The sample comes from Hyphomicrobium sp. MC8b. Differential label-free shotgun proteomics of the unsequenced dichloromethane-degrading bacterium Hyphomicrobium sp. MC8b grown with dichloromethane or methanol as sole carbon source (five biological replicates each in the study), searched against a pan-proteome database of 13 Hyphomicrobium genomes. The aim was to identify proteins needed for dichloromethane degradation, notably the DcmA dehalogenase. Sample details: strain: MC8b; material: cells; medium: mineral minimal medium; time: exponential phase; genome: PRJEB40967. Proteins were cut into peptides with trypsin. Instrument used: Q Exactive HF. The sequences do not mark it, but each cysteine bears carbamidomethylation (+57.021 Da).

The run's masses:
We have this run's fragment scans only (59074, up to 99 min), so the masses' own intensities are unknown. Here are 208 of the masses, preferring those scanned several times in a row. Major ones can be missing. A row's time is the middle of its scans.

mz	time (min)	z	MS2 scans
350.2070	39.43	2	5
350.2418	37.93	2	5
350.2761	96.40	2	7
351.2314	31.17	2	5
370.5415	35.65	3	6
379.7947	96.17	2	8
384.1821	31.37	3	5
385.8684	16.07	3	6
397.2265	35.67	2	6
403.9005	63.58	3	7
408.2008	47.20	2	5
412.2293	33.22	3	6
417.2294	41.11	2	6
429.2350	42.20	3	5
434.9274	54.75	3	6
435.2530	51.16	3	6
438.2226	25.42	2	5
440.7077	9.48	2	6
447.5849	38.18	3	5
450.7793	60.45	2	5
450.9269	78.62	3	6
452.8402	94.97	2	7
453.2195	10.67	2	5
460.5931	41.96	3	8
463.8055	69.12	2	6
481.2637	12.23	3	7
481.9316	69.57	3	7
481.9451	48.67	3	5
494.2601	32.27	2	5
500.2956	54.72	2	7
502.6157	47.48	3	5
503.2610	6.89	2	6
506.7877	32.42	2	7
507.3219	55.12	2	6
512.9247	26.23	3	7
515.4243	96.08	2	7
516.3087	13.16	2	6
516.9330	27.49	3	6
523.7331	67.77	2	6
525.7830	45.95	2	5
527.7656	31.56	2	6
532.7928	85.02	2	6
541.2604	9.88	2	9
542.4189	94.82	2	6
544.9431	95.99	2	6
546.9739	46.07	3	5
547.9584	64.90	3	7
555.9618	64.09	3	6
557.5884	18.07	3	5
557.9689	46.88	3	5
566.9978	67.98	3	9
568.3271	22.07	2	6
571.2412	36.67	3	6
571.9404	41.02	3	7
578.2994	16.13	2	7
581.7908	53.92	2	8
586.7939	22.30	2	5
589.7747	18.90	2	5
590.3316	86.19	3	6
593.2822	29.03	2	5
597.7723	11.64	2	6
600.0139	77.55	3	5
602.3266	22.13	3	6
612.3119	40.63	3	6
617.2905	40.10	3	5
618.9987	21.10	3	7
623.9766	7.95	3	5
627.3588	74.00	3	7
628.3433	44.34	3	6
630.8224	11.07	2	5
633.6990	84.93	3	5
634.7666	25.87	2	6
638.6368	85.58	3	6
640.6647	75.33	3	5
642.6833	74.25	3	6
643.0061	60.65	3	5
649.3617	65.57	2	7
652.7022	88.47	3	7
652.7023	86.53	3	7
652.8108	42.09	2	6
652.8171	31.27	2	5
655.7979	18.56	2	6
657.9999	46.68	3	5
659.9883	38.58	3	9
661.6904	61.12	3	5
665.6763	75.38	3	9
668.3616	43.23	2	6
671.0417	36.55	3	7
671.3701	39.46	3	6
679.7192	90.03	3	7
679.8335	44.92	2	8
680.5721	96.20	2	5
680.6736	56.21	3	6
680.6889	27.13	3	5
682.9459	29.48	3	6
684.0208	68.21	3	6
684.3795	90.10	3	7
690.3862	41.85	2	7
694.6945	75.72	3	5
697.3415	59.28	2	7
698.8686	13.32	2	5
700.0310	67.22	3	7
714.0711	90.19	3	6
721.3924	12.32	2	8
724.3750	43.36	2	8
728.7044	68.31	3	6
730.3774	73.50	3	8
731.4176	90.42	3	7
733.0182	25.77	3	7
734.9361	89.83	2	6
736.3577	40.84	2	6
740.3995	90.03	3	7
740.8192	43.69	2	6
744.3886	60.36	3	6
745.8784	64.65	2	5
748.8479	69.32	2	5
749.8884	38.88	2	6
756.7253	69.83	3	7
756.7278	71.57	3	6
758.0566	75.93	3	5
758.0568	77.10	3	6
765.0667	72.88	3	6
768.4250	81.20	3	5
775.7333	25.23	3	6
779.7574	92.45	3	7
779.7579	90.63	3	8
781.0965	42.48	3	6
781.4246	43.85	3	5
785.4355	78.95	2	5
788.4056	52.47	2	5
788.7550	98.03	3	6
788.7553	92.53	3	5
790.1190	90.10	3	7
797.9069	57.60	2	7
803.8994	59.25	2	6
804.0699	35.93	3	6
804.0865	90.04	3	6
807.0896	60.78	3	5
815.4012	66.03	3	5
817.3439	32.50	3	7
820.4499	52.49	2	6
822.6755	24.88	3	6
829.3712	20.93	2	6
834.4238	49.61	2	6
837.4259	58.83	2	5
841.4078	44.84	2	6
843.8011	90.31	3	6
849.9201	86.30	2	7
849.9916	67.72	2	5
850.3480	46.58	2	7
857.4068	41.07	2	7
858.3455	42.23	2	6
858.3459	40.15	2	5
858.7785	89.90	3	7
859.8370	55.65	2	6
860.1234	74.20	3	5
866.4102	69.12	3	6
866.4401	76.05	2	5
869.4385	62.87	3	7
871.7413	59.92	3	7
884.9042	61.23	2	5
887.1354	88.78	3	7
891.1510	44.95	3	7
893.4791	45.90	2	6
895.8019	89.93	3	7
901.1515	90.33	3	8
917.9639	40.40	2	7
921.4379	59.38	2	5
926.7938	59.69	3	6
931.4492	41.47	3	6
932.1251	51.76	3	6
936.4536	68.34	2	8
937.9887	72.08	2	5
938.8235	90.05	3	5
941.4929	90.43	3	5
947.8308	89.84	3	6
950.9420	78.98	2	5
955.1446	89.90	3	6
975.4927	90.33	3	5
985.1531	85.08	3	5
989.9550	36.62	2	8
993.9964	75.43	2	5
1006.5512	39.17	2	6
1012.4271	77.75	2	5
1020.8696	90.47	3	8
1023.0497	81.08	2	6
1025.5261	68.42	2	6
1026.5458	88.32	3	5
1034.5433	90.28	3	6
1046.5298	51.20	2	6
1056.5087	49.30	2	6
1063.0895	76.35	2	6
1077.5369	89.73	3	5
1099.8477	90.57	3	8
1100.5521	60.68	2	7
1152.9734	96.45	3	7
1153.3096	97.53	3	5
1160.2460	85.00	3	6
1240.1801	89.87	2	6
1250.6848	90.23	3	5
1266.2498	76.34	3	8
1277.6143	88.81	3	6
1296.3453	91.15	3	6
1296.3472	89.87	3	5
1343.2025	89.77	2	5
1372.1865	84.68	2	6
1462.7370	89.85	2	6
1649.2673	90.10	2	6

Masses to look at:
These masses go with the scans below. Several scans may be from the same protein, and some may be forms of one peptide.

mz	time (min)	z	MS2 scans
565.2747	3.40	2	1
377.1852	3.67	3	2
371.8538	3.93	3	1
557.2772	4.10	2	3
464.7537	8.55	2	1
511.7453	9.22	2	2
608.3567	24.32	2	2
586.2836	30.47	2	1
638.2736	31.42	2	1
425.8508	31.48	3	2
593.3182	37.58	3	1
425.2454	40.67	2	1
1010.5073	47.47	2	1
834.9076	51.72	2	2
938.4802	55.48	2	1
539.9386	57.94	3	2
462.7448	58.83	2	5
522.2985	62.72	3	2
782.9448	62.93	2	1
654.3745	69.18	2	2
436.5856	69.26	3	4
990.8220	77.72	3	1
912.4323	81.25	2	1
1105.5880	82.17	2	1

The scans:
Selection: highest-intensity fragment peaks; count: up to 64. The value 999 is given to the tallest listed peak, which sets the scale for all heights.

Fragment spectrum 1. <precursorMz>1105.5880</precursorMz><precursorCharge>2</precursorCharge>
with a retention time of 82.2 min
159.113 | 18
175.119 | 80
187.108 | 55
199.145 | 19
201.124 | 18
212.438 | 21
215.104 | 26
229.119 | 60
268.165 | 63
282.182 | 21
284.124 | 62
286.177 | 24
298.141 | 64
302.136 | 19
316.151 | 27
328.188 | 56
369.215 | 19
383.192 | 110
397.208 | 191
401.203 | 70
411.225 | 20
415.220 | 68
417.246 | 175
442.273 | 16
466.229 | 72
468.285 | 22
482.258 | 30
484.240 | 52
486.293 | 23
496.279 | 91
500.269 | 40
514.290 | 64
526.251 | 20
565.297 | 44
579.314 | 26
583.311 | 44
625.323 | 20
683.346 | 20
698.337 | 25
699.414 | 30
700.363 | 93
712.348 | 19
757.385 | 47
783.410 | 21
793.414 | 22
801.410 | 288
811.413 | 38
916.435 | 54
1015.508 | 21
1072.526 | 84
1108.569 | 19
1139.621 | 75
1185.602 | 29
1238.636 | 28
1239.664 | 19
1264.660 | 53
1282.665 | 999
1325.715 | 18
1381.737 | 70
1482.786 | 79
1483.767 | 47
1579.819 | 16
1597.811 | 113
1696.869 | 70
Peptide: IDVAIVDTVPLGVDTPADLER isolated at M+2
Reliability: 90%
Assigned peaks: 175.119 y1 | 187.108 internal DV-CO | 201.124 a2 | 215.104 internal DV | 229.119 b2 | 268.165 internal PLG | 284.124 internal PAD | 298.141 internal VDT-H2O | 316.151 internal VDT | 328.188 b3 | 397.208 internal PADL | 415.220 internal VDTV | 417.246 y3 | 482.258 internal PLGVD | 526.251 internal PADLE | 583.311 internal PLGVDT | 700.363 y6 | 801.410 y7 | 916.435 y8 | 1015.508 y9 | 1072.526 y10 | 1185.602 y11 | 1264.660 y12-H2O | 1282.665 y12 | 1381.737 y13 | 1482.786 y14 | 1597.811 y15 | 1696.869 y16

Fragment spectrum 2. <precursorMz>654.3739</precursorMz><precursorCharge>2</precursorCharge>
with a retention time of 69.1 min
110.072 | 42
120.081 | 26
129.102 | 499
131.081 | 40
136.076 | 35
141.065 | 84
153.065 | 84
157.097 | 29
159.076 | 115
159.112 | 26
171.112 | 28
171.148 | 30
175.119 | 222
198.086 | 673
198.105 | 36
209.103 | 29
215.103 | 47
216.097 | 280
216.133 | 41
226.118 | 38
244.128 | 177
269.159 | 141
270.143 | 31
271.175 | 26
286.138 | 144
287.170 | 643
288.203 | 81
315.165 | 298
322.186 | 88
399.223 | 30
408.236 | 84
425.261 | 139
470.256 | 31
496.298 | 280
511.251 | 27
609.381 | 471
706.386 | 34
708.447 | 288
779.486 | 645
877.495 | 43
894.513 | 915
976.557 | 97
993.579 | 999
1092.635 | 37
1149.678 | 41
Peptide: ASGVVDAVLAHIR
Reliability: 99%
Assigned peaks: 110.072 H immonium | 129.102 internal GV-CO | 131.081 a2 | 141.065 b2-H2O | 157.097 internal GV | 159.076 b2 | 171.112 internal AV | 175.119 y1 | 198.086 b3-H2O | 209.103 internal AH | 215.103 internal VD | 216.097 b3 | 226.118 internal SGV-H2O | 244.128 internal SGV | 271.175 y2-NH3 | 286.138 internal VDA | 287.170 a4 | 288.203 y2 | 315.165 b4 | 322.186 internal LAH | 399.223 internal DAVL | 408.236 y3-NH3 | 425.261 y3 | 496.298 y4 | 511.251 b6-H2O | 609.381 y5 | 708.447 y6 | 779.486 y7 | 877.495 y8-NH3 | 894.513 y8 | 976.557 y9-NH3 | 993.579 y9 | 1149.678 y11

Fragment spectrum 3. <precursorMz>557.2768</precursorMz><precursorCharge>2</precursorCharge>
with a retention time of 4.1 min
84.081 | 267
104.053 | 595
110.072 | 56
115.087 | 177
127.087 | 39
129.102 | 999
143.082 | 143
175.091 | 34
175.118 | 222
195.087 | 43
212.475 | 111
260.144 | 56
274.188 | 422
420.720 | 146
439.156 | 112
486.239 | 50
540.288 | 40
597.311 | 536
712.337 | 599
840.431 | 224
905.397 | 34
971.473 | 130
Peptide: AAMKDGHEVR
Reliability: 99%
Assigned peaks: 84.081 K-NH3 immonium | 104.053 M immonium | 110.072 H immonium | 115.087 a2 | 143.082 b2 | 175.118 y1 | 195.087 internal GH | 260.144 internal MK | 274.188 y2 | 420.720 y7(2+) | 439.156 internal DGHE | 486.239 y8(2+) | 540.288 y4 | 597.311 y5 | 712.337 y6 | 840.431 y7 | 971.473 y8

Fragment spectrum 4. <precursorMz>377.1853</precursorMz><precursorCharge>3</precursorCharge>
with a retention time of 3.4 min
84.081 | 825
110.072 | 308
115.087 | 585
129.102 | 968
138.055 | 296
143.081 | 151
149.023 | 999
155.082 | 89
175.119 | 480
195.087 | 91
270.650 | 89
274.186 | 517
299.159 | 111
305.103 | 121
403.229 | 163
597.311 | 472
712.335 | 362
Against scan 3, this peptide measures about 16.00 Da heavier. Shared peaks include scan 3's b2, y1, y2, y5 and y6.
Peptide: AAM[Oxidation]KDGHEVR
Reliability: 99%
Assigned peaks: 84.081 K-NH3 immonium | 110.072 H immonium | 115.087 a2 | 143.081 b2 | 175.119 y1 | 195.087 internal GH | 270.650 y4(2+) | 274.186 y2 | 299.159 y5(2+) | 403.229 y3 | 597.311 y5 | 712.335 y6

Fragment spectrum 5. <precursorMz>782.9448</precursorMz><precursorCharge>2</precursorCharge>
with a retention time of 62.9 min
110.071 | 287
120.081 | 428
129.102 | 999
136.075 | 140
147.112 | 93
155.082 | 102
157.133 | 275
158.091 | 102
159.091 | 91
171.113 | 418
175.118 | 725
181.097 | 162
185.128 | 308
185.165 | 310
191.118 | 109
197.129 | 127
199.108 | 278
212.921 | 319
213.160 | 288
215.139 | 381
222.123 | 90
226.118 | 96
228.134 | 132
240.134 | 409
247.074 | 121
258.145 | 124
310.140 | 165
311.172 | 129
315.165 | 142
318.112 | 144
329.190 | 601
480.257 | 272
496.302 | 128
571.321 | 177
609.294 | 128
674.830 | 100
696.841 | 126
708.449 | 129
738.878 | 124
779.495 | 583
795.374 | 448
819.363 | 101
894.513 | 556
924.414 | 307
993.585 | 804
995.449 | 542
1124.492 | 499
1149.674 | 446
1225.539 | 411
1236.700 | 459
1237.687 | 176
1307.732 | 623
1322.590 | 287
Against scan 2, the neutral mass is about 257.14 Da heavier. Shared peaks include that scan's y1, y4, y6, y7, y8, y9 and y11.
Peptide: EKASGVVDAVLAHIR
Reliability: 99%
Assigned peaks: 110.071 H immonium | 158.091 y1-NH3 | 175.118 y1 | 240.134 b2-H2O | 258.145 b2 | 311.172 b3-H2O | 315.165 internal ASGV | 496.302 y4 | 708.449 y6 | 779.495 y7 | 894.513 y8 | 993.585 y9 | 1149.674 y11 | 1236.700 y12 | 1307.732 y13

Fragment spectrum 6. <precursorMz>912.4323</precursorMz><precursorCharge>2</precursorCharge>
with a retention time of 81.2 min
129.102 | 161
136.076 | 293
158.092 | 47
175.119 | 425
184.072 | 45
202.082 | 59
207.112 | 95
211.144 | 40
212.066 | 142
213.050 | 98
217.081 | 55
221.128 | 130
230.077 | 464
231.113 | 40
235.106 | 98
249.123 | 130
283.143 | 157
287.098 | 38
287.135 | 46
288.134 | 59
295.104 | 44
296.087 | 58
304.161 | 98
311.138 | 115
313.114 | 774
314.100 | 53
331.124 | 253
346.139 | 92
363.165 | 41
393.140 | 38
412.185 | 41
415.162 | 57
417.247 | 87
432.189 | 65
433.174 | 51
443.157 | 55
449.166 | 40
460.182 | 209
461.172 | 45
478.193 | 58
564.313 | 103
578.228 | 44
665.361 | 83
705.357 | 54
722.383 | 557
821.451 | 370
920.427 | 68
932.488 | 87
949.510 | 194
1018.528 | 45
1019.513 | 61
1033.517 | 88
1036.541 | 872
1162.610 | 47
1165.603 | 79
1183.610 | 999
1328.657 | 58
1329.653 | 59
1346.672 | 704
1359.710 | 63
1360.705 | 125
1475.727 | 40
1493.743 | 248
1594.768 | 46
Peptide: NDTFYFSQVGTFIER
Reliability: 99%
Assigned peaks: 136.076 Y immonium | 158.092 y1-NH3 | 175.119 y1 | 202.082 a2 | 207.112 internal FS-CO | 212.066 b2-H2O | 213.050 b2-NH3 | 217.081 internal DT | 221.128 internal TF-CO | 230.077 b2 | 231.113 internal TF-H2O | 235.106 internal FS | 249.123 internal TF | 283.143 internal FY-CO | 287.135 y2-NH3 | 304.161 y2 | 311.138 internal FY | 313.114 b3-H2O | 314.100 b3-NH3 | 331.124 b3 | 363.165 internal FSQ | 412.185 internal TFY | 417.247 y3 | 460.182 b4-H2O | 478.193 b4 | 564.313 y4 | 665.361 y5 | 705.357 y6-NH3 | 722.383 y6 | 821.451 y7 | 932.488 y8-NH3 | 949.510 y8 | 1018.528 y9-H2O | 1019.513 y9-NH3 | 1036.541 y9 | 1165.603 y10-H2O | 1183.610 y10 | 1328.657 y11-H2O | 1329.653 y11-NH3 | 1346.672 y11 | 1475.727 y12-H2O | 1493.743 y12

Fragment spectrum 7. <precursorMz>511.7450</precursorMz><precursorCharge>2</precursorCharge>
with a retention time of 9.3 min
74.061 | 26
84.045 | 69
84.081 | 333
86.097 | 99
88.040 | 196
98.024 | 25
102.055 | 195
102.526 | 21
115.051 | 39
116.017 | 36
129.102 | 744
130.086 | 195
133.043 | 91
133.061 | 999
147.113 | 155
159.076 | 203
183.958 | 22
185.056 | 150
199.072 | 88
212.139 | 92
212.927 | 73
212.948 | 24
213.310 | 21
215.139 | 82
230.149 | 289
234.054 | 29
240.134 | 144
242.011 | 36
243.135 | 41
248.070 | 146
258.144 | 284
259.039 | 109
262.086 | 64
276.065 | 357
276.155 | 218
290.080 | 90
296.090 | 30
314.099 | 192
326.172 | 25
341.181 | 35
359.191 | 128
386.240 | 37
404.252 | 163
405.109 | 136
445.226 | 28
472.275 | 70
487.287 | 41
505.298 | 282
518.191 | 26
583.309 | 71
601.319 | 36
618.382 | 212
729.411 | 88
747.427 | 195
Peptide: DCELTKEK
Reliability: 99%
Assigned peaks: 74.061 T immonium | 84.045 E-H2O immonium | 84.081 K-NH3 immonium | 86.097 L/I immonium | 88.040 a1 | 102.055 E immonium | 129.102 y1-H2O | 130.086 y1-NH3 | 133.043 C(cam) immonium | 147.113 y1 | 248.070 a2 | 258.144 y2-H2O | 276.065 b2 | 276.155 y2 | 341.181 internal TKE-H2O | 359.191 internal TKE | 386.240 y3-H2O | 404.252 y3 | 405.109 b3 | 445.226 y7-H2O(2+) | 472.275 internal ELTK | 487.287 y4-H2O | 505.298 y4 | 518.191 b4 | 618.382 y5 | 729.411 y6-H2O | 747.427 y6

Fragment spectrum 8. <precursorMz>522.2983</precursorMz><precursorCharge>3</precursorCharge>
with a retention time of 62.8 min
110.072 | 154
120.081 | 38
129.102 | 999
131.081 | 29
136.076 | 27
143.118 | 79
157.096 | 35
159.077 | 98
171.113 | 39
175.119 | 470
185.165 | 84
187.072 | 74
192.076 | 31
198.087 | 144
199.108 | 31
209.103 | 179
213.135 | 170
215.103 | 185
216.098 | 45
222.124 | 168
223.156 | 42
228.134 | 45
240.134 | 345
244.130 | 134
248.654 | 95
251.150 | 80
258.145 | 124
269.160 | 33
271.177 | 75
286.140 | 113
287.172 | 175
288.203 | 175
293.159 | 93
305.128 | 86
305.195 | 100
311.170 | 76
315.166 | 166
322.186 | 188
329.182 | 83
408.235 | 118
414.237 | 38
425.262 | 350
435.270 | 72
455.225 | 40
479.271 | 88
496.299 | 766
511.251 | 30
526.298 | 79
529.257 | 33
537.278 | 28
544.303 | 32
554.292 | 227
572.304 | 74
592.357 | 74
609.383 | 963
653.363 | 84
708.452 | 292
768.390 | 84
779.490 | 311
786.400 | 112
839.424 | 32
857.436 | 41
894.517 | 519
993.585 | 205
Same neutral mass as scan 5, in a different charge state and at about the same time. Recurring here: that scan's b2, y1, y4, y6, y7, y8 and y9.
Peptide: EKASGVVDAVLAHIR
Reliability: 99%
Assigned peaks: 110.072 H immonium | 129.102 internal GV-CO | 131.081 internal AS-CO | 143.118 internal AV-CO | 157.096 internal GV | 159.077 internal AS | 171.113 internal AV | 175.119 y1 | 187.072 internal DA | 198.087 internal ASG-H2O | 209.103 internal AH | 213.135 y3(2+) | 215.103 internal VD | 216.098 internal ASG | 223.156 internal HI-CO | 240.134 b2-H2O | 244.130 internal SGV | 248.654 y4(2+) | 251.150 internal HI | 258.145 b2 | 269.160 internal KAS-H2O | 271.177 y2-NH3 | 286.140 internal VDA | 287.172 internal KAS | 288.203 y2 | 305.195 y5(2+) | 311.170 b3-H2O | 315.166 internal ASGV | 322.186 internal LAH | 329.182 b3 | 408.235 y3-NH3 | 425.262 y3 | 435.270 internal LAHI | 455.225 b5-H2O | 479.271 y4-NH3 | 496.299 y4 | 526.298 b11-H2O(2+) | 554.292 b6-H2O | 572.304 b6 | 592.357 y5-NH3 | 609.383 y5 | 653.363 b7-H2O | 708.452 y6 | 768.390 b8-H2O | 779.490 y7 | 786.400 b8 | 839.424 b9-H2O | 857.436 b9 | 894.517 y8 | 993.585 y9

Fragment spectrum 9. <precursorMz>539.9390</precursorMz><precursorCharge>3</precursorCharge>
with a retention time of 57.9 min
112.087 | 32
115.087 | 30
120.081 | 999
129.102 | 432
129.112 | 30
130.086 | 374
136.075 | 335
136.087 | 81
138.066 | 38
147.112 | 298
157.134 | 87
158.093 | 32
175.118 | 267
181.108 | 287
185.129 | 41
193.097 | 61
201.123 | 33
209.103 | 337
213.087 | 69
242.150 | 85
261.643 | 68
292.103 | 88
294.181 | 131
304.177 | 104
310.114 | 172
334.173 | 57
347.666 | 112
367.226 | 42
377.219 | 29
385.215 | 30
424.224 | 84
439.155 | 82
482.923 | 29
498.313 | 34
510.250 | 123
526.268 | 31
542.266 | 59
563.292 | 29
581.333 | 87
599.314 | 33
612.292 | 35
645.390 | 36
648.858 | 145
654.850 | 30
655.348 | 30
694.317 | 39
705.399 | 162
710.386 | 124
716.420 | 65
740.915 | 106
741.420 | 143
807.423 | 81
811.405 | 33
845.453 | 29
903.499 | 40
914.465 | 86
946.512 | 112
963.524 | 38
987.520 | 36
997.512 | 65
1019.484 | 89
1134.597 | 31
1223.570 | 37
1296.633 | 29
Peptide: DGHEVRIPDFGTFK
Reliability: 99%
Assigned peaks: 112.087 R-NH3 immonium | 120.081 F immonium | 129.102 y1-H2O | 129.112 R immonium | 130.086 y1-NH3 | 147.112 y1 | 213.087 internal PD | 292.103 b3-H2O | 294.181 y2 | 310.114 b3 | 347.666 b6(2+) | 377.219 y3-H2O | 385.215 internal EVR | 439.155 b4 | 510.250 b9(2+) | 581.333 y10-H2O(2+) | 599.314 y5 | 612.292 b11(2+) | 654.850 y11(2+) | 655.348 y11(2+) 13C | 694.317 b6 | 807.423 b7 | 811.405 y7 | 1019.484 b9 | 1223.570 b11

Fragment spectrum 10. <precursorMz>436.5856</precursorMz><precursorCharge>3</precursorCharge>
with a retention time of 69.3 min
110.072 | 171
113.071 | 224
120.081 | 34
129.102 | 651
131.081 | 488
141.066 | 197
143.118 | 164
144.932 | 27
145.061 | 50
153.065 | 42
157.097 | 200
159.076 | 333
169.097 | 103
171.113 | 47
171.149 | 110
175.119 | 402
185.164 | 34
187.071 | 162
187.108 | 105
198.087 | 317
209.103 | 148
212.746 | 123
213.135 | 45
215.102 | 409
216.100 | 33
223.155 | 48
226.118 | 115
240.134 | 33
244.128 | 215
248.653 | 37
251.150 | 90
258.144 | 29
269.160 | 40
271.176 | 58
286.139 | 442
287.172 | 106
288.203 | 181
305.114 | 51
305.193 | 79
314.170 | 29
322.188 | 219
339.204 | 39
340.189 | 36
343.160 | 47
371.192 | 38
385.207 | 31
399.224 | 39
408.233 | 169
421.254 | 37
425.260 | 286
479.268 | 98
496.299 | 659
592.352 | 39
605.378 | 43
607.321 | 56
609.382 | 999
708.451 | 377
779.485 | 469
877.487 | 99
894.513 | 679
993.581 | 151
The same neutral mass as scan 2, at another charge and at about the same time. Recurring here: scan 2's y2, y3, y4, y5, y6, y7, y8 and y9.
Peptide: ASGVVDAVLAHIR
Reliability: 99%
Assigned peaks: 110.072 H immonium | 129.102 internal GV-CO | 131.081 a2 | 141.066 b2-H2O | 143.118 internal AV-CO | 145.061 internal SG | 157.097 internal GV | 159.076 b2 | 171.113 internal AV | 175.119 y1 | 187.071 internal DA | 187.108 internal VD-CO | 198.087 b3-H2O | 209.103 internal AH | 213.135 y3(2+) | 215.102 internal VD | 216.100 b3 | 223.155 internal HI-CO | 226.118 internal SGV-H2O | 244.128 internal SGV | 248.653 y4(2+) | 251.150 internal HI | 271.176 y2-NH3 | 286.139 internal VDA | 288.203 y2 | 305.193 y5(2+) | 314.170 internal VVD | 322.188 internal LAH | 371.192 internal GVVD | 385.207 internal VVDA | 399.224 internal DAVL | 408.233 y3-NH3 | 421.254 internal VLAH | 425.260 y3 | 479.268 y4-NH3 | 496.299 y4 | 592.352 y5-NH3 | 609.382 y5 | 708.451 y6 | 779.485 y7 | 877.487 y8-NH3 | 894.513 y8 | 993.581 y9

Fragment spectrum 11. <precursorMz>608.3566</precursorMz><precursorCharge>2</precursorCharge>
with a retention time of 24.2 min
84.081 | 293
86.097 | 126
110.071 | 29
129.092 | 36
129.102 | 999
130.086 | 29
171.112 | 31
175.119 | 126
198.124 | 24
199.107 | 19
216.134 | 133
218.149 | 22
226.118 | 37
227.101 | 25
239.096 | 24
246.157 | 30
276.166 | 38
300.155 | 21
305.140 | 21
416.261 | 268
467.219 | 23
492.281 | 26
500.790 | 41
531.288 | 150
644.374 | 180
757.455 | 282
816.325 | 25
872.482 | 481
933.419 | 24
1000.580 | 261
Peptide: SKKDLIDAVAR
Reliability: 99%
Assigned peaks: 84.081 K-NH3 immonium | 86.097 L/I immonium | 171.112 internal AV | 175.119 y1 | 198.124 b2-H2O | 199.107 b2-NH3 | 216.134 b2 | 246.157 y2 | 300.155 internal IDA | 416.261 y4 | 492.281 y9-NH3(2+) | 500.790 y9(2+) | 531.288 y5 | 644.374 y6 | 757.455 y7 | 872.482 y8 | 1000.580 y9

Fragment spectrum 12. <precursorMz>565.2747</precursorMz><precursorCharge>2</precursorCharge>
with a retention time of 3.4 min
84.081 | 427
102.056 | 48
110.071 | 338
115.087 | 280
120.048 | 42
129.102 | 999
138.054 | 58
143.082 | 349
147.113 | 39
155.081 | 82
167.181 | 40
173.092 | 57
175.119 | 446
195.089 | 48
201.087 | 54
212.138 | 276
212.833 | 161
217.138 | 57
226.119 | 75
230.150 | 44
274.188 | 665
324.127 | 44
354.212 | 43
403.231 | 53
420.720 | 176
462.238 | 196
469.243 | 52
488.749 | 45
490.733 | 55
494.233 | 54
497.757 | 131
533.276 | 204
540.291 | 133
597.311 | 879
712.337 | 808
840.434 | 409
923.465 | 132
The same neutral mass as scan 4, at another charge and at about the same time. Recurring here: scan 4's b2, y1, y2, y3, y5 and y6.
Peptide: AAM[Oxidation]KDGHEVR
Reliability: 99%
Assigned peaks: 84.081 K-NH3 immonium | 102.056 E immonium | 110.071 H immonium | 115.087 a2 | 143.082 b2 | 175.119 y1 | 195.089 internal GH | 226.119 b3-CH4SO | 274.188 y2 | 354.212 b4-CH4SO | 403.231 y3 | 420.720 y7(2+) | 462.238 y8-CH4SO(2+) | 469.243 b5-CH4SO | 494.233 y8(2+) | 533.276 precursor-CH4SO(2+) | 540.291 y4 | 597.311 y5 | 712.337 y6 | 840.434 y7 | 923.465 y8-CH4SO

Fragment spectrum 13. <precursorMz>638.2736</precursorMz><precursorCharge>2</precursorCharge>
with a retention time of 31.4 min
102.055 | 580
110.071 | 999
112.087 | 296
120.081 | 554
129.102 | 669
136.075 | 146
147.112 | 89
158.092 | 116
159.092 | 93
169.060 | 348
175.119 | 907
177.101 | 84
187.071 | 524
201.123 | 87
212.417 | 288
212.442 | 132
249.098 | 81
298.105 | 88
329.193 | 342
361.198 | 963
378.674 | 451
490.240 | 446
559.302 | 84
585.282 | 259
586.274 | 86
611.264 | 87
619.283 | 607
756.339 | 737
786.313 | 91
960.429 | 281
Peptide: EGEGFHEEWR
Reliability: 99%
Assigned peaks: 102.055 a1 | 110.071 H immonium | 112.087 R-NH3 immonium | 120.081 F immonium | 158.092 y1-NH3 | 159.092 W immonium | 169.060 b2-H2O | 175.119 y1 | 187.071 b2 | 298.105 b3-H2O | 361.198 y2 | 378.674 y5(2+) | 490.240 y3 | 619.283 y4 | 756.339 y5 | 960.429 y7

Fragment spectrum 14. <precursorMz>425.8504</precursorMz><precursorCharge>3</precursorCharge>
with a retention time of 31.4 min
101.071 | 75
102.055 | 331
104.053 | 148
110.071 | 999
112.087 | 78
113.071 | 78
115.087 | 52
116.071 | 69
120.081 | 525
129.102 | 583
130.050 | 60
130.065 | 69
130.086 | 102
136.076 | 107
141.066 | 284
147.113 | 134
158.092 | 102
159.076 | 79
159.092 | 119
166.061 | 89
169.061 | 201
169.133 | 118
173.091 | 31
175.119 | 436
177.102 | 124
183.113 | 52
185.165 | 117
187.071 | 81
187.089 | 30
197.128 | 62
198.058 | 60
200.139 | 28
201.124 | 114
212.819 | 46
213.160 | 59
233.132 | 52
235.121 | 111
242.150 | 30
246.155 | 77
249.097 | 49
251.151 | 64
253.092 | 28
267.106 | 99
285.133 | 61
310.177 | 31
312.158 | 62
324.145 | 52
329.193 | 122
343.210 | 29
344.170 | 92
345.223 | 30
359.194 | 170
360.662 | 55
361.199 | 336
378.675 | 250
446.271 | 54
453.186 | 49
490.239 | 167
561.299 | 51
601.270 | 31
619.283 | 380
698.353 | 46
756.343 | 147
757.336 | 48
The same neutral mass as scan 13, in a different charge state and at about the same time. The peaks in common include scan 13's b2, y1, y2, y3, y4, y5 and y5(2+).
Peptide: EGEGFHEEWR
Reliability: 99%
Assigned peaks: 102.055 a1 | 110.071 H immonium | 112.087 R-NH3 immonium | 120.081 F immonium | 158.092 y1-NH3 | 159.076 a2 | 159.092 W immonium | 169.061 b2-H2O | 175.119 y1 | 187.071 b2 | 249.097 internal HE-H2O | 267.106 internal HE | 285.133 internal FH | 344.170 y2-NH3 | 361.199 y2 | 378.675 y5(2+) | 490.239 y3 | 601.270 y4-H2O | 619.283 y4 | 756.343 y5

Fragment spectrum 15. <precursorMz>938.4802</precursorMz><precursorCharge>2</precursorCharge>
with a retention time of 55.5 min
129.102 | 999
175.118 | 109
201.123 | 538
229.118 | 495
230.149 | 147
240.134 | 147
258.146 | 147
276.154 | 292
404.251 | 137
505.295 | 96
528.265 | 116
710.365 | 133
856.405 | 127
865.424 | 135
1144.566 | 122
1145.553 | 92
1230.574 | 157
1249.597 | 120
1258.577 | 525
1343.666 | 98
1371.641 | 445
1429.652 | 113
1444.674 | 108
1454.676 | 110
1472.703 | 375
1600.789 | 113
Relative to scan 7, the neutral mass is about 853.47 Da heavier. Shared peaks include scan 7's y2, y3 and y4. Moved by the same mass: scan 7's b3 to 1258.577 (b11 here), b4 to 1371.641 (b12 here).
Peptide: DLIDAVARDCELTKEK
Reliability: 99%
Assigned peaks: 129.102 y1-H2O | 201.123 a2 | 229.118 b2 | 230.149 internal TK | 258.146 y2-H2O | 276.154 y2 | 404.251 y3 | 505.295 y4 | 528.265 b5 | 710.365 y12(2+) | 856.405 b15-H2O(2+) | 865.424 b15(2+) | 1230.574 a11 | 1249.597 y10 | 1258.577 b11 | 1343.666 a12 | 1371.641 b12 | 1454.676 b13-H2O | 1472.703 b13 | 1600.789 b14

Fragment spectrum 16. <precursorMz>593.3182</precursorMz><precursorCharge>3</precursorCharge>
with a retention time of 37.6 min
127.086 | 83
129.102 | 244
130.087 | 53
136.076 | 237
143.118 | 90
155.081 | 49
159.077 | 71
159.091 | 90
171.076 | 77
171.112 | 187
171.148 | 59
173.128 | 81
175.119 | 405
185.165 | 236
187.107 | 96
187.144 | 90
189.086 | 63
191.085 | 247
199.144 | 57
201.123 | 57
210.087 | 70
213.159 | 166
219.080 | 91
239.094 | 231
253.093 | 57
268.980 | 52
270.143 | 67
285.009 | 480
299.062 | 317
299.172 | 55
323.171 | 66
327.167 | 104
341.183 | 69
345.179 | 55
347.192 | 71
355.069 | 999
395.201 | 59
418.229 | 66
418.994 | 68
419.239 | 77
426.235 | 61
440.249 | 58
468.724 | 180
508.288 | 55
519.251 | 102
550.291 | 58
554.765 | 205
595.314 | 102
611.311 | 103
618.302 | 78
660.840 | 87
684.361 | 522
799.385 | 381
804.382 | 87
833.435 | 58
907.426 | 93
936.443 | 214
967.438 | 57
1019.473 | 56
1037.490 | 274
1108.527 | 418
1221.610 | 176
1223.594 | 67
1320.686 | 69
Peptide: LGTSVVIATHDHQLMR
Reliability: 99%
Assigned peaks: 143.118 a2 | 171.112 b2 | 175.119 y1 | 341.183 b4-H2O | 419.239 y3 | 440.249 b5-H2O | 468.724 y7(2+) | 519.251 y8(2+) | 554.765 y9(2+) | 611.311 y10(2+) | 660.840 y11(2+) | 684.361 y5 | 799.385 y6 | 936.443 y7 | 1019.473 y8-H2O | 1037.490 y8 | 1108.527 y9 | 1221.610 y10 | 1320.686 y11

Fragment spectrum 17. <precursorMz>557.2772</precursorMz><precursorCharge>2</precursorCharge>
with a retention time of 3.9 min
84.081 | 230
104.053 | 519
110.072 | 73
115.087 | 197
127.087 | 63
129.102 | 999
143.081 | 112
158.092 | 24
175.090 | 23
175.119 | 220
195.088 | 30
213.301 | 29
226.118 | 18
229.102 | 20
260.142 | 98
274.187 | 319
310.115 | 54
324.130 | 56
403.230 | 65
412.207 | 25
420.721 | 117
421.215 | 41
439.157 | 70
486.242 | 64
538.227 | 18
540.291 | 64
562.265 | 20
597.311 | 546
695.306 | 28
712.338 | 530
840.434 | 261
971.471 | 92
The same precursor as scan 3 and at about the same time. Recurring here: scan 3's y2, y4, y5, y6, y7, y7(2+), y8 and y8(2+).
Peptide: AAMKDGHEVR
Reliability: 99%
Assigned peaks: 84.081 K-NH3 immonium | 104.053 M immonium | 110.072 H immonium | 115.087 a2 | 143.081 b2 | 158.092 y1-NH3 | 175.119 y1 | 195.088 internal GH | 260.142 internal MK | 274.187 y2 | 310.115 internal DGH | 324.130 internal GHE | 403.230 y3 | 412.207 y7-NH3(2+) | 420.721 y7(2+) | 439.157 internal DGHE | 486.242 y8(2+) | 540.291 y4 | 597.311 y5 | 695.306 y6-NH3 | 712.338 y6 | 840.434 y7 | 971.471 y8

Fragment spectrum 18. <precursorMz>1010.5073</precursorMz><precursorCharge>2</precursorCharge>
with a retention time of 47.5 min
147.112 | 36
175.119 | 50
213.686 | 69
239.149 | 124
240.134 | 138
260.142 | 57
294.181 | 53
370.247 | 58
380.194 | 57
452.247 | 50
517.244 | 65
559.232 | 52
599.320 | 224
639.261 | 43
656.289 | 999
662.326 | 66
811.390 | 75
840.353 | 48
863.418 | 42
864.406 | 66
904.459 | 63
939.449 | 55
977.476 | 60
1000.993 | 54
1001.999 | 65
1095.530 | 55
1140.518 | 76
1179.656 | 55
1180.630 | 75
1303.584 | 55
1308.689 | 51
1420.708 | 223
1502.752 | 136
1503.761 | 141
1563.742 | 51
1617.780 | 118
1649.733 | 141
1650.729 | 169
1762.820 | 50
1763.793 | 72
Peptide: AAMKDGHEVRIPDFGTFK isolated at M+1
Reliability: 99%
Assigned peaks: 147.112 y1 | 294.181 y2 | 452.247 y4 | 517.244 b5 | 599.320 y5 | 811.390 y7 | 840.353 b8 | 863.418 b16(2+) | 939.449 b9 | 1000.993 precursor-H2O(2+) | 1095.530 b10 | 1179.656 y10 | 1308.689 y11 | 1420.708 b13 | 1502.752 y13 | 1503.761 y13 13C | 1617.780 y14

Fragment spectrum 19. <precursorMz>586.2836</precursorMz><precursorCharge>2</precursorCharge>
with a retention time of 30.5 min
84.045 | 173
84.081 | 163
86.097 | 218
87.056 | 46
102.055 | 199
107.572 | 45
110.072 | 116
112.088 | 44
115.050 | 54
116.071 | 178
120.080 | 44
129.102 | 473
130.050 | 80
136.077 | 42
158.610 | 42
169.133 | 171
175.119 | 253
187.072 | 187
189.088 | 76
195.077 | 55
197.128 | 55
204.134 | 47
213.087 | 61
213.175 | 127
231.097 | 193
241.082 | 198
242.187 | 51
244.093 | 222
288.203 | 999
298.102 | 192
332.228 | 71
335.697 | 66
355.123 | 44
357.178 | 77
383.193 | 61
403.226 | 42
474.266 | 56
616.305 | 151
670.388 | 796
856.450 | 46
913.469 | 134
Peptide: EEGGEPVADIR
Reliability: 99%
Assigned peaks: 84.045 E-H2O immonium | 86.097 L/I immonium | 87.056 internal GG-CO | 102.055 a1 | 112.088 R-NH3 immonium | 115.050 internal GG | 169.133 internal PV-CO | 175.119 y1 | 187.072 internal EG | 197.128 internal PV | 231.097 a2 | 241.082 b2-H2O | 244.093 internal EGG | 288.203 y2 | 298.102 b3-H2O | 335.697 y6(2+) | 355.123 b4-H2O | 383.193 internal GEPV | 403.226 y3 | 474.266 y4 | 670.388 y6 | 856.450 y8 | 913.469 y9

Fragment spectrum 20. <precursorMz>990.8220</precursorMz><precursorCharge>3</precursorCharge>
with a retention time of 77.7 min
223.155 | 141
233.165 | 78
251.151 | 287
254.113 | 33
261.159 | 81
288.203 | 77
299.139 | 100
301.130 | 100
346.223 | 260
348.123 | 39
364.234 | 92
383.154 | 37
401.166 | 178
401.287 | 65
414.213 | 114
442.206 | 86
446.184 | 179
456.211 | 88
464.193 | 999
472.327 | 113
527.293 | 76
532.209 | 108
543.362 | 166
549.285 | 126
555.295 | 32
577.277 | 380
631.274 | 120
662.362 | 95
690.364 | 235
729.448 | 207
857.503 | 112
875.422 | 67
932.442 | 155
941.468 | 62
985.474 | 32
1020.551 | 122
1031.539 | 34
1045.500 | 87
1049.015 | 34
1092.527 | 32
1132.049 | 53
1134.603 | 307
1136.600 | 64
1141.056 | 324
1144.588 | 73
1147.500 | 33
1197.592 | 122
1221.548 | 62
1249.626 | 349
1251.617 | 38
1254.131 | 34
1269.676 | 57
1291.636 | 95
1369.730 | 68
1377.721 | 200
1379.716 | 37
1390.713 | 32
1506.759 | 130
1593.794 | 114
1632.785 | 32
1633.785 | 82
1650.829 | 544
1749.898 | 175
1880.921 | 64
Peptide: YYHLLPSSEMVGSEKDNYQWAALLR
Reliability: 99%
Assigned peaks: 223.155 internal HL-CO | 251.151 internal HL | 288.203 y2 | 299.139 a2 | 301.130 internal YH | 348.123 internal SEM | 364.234 internal HLL | 401.166 internal PSSE | 401.287 y3 | 414.213 internal YHL | 446.184 b3-H2O | 464.193 b3 | 472.327 y4 | 532.209 internal PSSEM | 543.362 y5 | 549.285 a4 | 577.277 b4 | 631.274 internal PSSEMV | 662.362 a5 | 690.364 b5 | 729.448 y6 | 857.503 y7 | 932.442 y16-NH3(2+) | 1020.551 y8 | 1049.015 y18(2+) | 1092.527 y19(2+) | 1132.049 y20-H2O(2+) | 1134.603 y9 | 1141.056 y20(2+) | 1197.592 y21(2+) | 1221.548 b10 | 1249.626 y10 | 1254.131 y22(2+) | 1377.721 y11 | 1506.759 y12 | 1593.794 y13 | 1632.785 y14-H2O | 1633.785 y14-NH3 | 1650.829 y14 | 1749.898 y15 | 1880.921 y16

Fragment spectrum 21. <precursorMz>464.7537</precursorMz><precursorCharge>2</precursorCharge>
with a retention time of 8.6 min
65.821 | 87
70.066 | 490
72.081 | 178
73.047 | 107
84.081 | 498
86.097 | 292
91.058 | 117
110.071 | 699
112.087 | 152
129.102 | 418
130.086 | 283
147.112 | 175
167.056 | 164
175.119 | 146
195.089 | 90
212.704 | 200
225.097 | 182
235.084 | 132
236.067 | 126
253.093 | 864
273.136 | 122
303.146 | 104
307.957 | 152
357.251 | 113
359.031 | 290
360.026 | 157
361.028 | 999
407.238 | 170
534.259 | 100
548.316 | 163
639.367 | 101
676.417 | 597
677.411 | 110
Peptide: DHYRPLK
Reliability: 65%
Assigned peaks: 70.066 P immonium | 84.081 K-NH3 immonium | 86.097 L/I immonium | 110.071 H immonium | 112.087 R-NH3 immonium | 129.102 y1-H2O | 130.086 y1-NH3 | 147.112 y1 | 225.097 a2 | 235.084 b2-H2O | 253.093 b2 | 357.251 y3 | 407.238 y6(2+) | 676.417 y5

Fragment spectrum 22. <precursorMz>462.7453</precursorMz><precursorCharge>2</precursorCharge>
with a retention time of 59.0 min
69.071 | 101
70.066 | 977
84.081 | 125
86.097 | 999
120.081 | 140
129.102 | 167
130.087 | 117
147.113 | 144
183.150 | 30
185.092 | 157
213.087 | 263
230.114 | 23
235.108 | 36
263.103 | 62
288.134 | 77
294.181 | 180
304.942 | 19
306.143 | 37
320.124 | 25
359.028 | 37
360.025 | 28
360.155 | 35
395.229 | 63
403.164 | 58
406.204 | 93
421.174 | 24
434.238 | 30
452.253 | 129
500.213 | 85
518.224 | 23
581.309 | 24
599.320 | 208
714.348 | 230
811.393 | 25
Against scan 9, the neutral mass is about 693.32 Da lighter. Shared peaks include that scan's y1, y2, y5 and y7.
Peptide: IPDFGTFK
Reliability: 99%
Assigned peaks: 70.066 P immonium | 84.081 K-NH3 immonium | 86.097 L/I immonium | 120.081 F immonium | 129.102 y1-H2O | 130.087 y1-NH3 | 147.113 y1 | 183.150 a2 | 185.092 internal PD-CO | 213.087 internal PD | 235.108 internal DF-CO | 263.103 internal DF | 288.134 internal FGT-H2O | 294.181 y2 | 306.143 internal FGT | 320.124 internal DFG | 360.155 internal PDF | 395.229 y3 | 406.204 y7(2+) | 421.174 internal DFGT | 434.238 y4-H2O | 452.253 y4 | 518.224 internal PDFGT | 581.309 y5-H2O | 599.320 y5 | 714.348 y6 | 811.393 y7

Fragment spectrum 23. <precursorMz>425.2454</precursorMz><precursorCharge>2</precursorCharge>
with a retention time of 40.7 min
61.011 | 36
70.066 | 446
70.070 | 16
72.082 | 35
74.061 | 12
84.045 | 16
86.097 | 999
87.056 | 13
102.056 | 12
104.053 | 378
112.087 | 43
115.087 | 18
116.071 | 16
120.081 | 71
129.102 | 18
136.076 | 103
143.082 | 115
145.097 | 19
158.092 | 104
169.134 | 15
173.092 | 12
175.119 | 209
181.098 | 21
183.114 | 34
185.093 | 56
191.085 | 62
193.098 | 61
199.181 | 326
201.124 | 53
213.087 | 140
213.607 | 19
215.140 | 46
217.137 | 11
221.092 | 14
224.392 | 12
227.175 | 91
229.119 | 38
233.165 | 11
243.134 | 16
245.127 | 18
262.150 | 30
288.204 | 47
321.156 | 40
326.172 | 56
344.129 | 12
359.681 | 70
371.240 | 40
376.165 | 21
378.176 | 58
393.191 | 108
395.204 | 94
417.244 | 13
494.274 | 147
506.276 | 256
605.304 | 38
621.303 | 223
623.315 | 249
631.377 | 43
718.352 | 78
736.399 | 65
Peptide: LLEVGYR
Reliability: 90%
Assigned peaks: 72.082 V immonium | 84.045 E-H2O immonium | 86.097 L/I immonium | 102.056 E immonium | 112.087 R-NH3 immonium | 136.076 Y immonium | 158.092 y1-NH3 | 175.119 y1 | 193.098 internal GY-CO | 199.181 a2 | 201.124 internal EV-CO | 215.140 internal LE-CO | 221.092 internal GY | 227.175 b2 | 229.119 internal EV | 243.134 internal LE | 321.156 y2-NH3 | 378.176 y3-NH3 | 395.204 y3 | 494.274 y4 | 605.304 y5-H2O | 623.315 y5 | 736.399 y6

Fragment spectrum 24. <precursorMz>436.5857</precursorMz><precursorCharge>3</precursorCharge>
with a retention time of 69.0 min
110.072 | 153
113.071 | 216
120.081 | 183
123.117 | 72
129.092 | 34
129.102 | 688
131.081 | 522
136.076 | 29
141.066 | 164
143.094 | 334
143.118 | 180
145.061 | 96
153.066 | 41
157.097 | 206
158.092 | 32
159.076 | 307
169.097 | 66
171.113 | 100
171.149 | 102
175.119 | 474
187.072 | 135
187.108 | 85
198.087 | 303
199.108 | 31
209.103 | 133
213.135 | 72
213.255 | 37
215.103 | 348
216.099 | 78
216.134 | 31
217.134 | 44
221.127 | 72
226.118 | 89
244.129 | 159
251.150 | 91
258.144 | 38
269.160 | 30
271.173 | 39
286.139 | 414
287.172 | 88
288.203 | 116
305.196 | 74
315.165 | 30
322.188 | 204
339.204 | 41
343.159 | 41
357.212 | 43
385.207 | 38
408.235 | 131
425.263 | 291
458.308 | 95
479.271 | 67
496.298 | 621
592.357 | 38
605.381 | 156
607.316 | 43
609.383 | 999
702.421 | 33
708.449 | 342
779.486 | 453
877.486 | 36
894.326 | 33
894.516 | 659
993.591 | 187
The same precursor as scan 10 and at about the same time. Recurring here: that scan's y3(2+), y4, y5, y5(2+), y6, y7, y8 and y9.
Peptide: ASGVVDAVLAHIR
Reliability: 99%
Assigned peaks: 110.072 H immonium | 129.102 internal GV-CO | 131.081 a2 | 141.066 b2-H2O | 143.118 internal AV-CO | 145.061 internal SG | 157.097 internal GV | 158.092 y1-NH3 | 159.076 b2 | 171.113 internal AV | 175.119 y1 | 187.072 internal DA | 187.108 internal VD-CO | 198.087 b3-H2O | 209.103 internal AH | 213.135 y3(2+) | 215.103 internal VD | 216.099 b3 | 226.118 internal SGV-H2O | 244.129 internal SGV | 251.150 internal HI | 271.173 y2-NH3 | 286.139 internal VDA | 287.172 a4 | 288.203 y2 | 305.196 y5(2+) | 315.165 b4 | 322.188 internal LAH | 385.207 internal VVDA | 408.235 y3-NH3 | 425.263 y3 | 479.271 y4-NH3 | 496.298 y4 | 592.357 y5-NH3 | 609.383 y5 | 708.449 y6 | 779.486 y7 | 877.486 y8-NH3 | 894.516 y8 | 993.591 y9

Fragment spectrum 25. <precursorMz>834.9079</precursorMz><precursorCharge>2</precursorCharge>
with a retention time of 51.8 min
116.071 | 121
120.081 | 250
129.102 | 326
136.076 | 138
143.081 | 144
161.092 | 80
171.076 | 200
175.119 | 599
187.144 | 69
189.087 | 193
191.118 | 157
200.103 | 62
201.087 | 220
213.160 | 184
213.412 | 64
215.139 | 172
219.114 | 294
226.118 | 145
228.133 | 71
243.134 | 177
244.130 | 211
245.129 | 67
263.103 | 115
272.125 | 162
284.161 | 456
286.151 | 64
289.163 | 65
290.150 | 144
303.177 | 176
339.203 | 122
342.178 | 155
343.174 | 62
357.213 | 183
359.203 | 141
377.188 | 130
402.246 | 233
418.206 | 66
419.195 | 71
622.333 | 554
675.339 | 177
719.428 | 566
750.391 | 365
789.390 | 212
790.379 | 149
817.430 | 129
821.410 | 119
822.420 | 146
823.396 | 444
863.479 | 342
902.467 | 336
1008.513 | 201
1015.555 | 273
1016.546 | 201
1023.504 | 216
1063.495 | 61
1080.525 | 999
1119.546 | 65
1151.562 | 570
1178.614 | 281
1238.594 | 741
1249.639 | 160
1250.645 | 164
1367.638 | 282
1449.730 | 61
Peptide: STLESAGCLQGYVQR
Reliability: 99%
Assigned peaks: 136.076 Y immonium | 161.092 a2 | 171.076 b2-H2O | 175.119 y1 | 187.144 internal TL-CO | 189.087 b2 | 215.139 internal TL | 228.133 internal VQ | 243.134 internal LE | 284.161 b3-H2O | 286.151 y2-NH3 | 303.177 y2 | 402.246 y3 | 622.333 y5 | 750.391 y6 | 863.479 y7 | 1023.504 y8 | 1063.495 y9-NH3 | 1080.525 y9 | 1151.562 y10 | 1238.594 y11 | 1367.638 y12
Another precursor seems to contribute: FAAEAYILNKEEGGR, 2+, precursor 834.43. Ions: 219.114 b2 | 289.163 y3 | 290.150 b3 | 418.206 y4 | 419.195 b4 | 675.339 y6 | 789.390 y7 | 902.467 y8 | 1015.555 y9 | 1178.614 y10 | 1250.645 b11 | 1449.730 y13

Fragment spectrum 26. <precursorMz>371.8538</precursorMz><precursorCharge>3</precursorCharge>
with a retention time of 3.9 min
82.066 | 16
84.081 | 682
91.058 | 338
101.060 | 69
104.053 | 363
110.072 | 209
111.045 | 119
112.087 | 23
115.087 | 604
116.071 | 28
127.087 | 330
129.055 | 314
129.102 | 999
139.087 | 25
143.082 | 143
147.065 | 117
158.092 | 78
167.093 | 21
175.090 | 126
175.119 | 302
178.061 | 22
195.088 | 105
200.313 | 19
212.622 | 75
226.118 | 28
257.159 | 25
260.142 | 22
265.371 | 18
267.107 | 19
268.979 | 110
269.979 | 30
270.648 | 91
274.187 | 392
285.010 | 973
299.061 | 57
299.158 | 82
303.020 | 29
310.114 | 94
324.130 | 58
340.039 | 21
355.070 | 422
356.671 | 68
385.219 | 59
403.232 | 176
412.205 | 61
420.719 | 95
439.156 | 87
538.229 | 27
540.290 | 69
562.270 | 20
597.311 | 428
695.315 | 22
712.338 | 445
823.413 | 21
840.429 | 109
The same neutral mass as scan 17, in a different charge state and at about the same time. The peaks in common include that scan's y1, y2, y3, y4, y5, y6, y7 and y7(2+).
Peptide: AAMKDGHEVR
Reliability: 99%
Assigned peaks: 84.081 K-NH3 immonium | 104.053 M immonium | 110.072 H immonium | 112.087 R-NH3 immonium | 115.087 a2 | 143.082 b2 | 158.092 y1-NH3 | 167.093 internal GH-CO | 175.119 y1 | 195.088 internal GH | 257.159 y2-NH3 | 260.142 internal MK | 267.107 internal HE | 270.648 y4(2+) | 274.187 y2 | 299.158 y5(2+) | 310.114 internal DGH | 324.130 internal GHE | 356.671 y6(2+) | 385.219 y3-H2O | 403.232 y3 | 412.205 y7-NH3(2+) | 420.719 y7(2+) | 439.156 internal DGHE | 540.290 y4 | 597.311 y5 | 695.315 y6-NH3 | 712.338 y6 | 823.413 y7-NH3 | 840.429 y7

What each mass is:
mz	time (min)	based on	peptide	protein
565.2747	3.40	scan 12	AAM[Oxidation]KDGHEVR	Bacterial nucleoid protein Hbs (A0A1I7NGC2)
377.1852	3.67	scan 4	AAM[Oxidation]KDGHEVR	Bacterial nucleoid protein Hbs (A0A1I7NGC2)
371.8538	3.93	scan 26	AAMKDGHEVR	Bacterial nucleoid protein Hbs (A0A1I7NGC2)
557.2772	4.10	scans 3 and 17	AAMKDGHEVR	Bacterial nucleoid protein Hbs (A0A1I7NGC2)
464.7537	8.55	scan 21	DHYRPLK (uncertain)	Uncharacterized conserved protein, Alpha-E superfamily (A0A1I7NRL4), if the peptide is right
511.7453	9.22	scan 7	DCELTKEK	Bacterial nucleoid protein Hbs (A0A1I7NGC2)
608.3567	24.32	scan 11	SKKDLIDAVAR	Bacterial nucleoid protein Hbs (A0A1I7NGC2)
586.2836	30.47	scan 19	EEGGEPVADIR	aroA
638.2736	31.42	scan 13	EGEGFHEEWR	Uncharacterized conserved protein, Alpha-E superfamily (A0A1I7NRL4)
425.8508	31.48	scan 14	EGEGFHEEWR	Uncharacterized conserved protein, Alpha-E superfamily (A0A1I7NRL4)
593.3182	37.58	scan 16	LGTSVVIATHDHQLMR	ftsE
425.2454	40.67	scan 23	LLEVGYR	Uncharacterized conserved protein, Alpha-E superfamily (A0A1I7NRL4)
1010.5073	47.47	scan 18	AAMKDGHEVRIPDFGTFK isolated at M+1	Bacterial nucleoid protein Hbs (A0A1I7NGC2)
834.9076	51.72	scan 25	STLESAGCLQGYVQR	Uncharacterized conserved protein, Alpha-E superfamily (A0A1I7NRL4)
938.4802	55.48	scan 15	DLIDAVARDCELTKEK	Bacterial nucleoid protein Hbs (A0A1I7NGC2)
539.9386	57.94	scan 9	DGHEVRIPDFGTFK	Bacterial nucleoid protein Hbs (A0A1I7NGC2)
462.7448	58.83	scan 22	IPDFGTFK	Bacterial nucleoid protein Hbs (A0A1I7NGC2)
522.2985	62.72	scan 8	EKASGVVDAVLAHIR	a variant or close relative of Bacterial nucleoid protein Hbs (A0A1I7NGC2)
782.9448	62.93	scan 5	EKASGVVDAVLAHIR	a variant or close relative of Bacterial nucleoid protein Hbs (A0A1I7NGC2)
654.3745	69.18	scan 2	ASGVVDAVLAHIR	a variant or close relative of Bacterial nucleoid protein Hbs (A0A1I7NGC2)
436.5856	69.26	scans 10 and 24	ASGVVDAVLAHIR	a variant or close relative of Bacterial nucleoid protein Hbs (A0A1I7NGC2)
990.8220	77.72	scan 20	YYHLLPSSEMVGSEKDNYQWAALLR	Uncharacterized conserved protein, Alpha-E superfamily (A0A1I7NRL4)
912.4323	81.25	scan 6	NDTFYFSQVGTFIER	Uncharacterized conserved protein, Alpha-E superfamily (A0A1I7NRL4)
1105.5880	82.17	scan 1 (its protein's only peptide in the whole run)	IDVAIVDTVPLGVDTPADLER isolated at M+2	kdsB (rests on one peptide)

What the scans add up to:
- Scans 2, 3, 4, 5, 7, 8, 9, 10, 11, 12, 15, 17, 18, 22, 24 and 26: 9 peptides of Bacterial nucleoid protein Hbs (SAMN04488557_2084, A0A1I7NGC2, Hyphomicrobium facile) or of its close relatives.
- Scans 6, 13, 14, 20, 23 and 25: 5 peptides of Uncharacterized conserved protein, Alpha-E superfamily (SAMN04488557_3097, A0A1I7NRL4, Hyphomicrobium facile). These scans cover residues 25-31, 38-62, 156-170 and 182-206 of its 315 residues. Scan 21 may belong here too.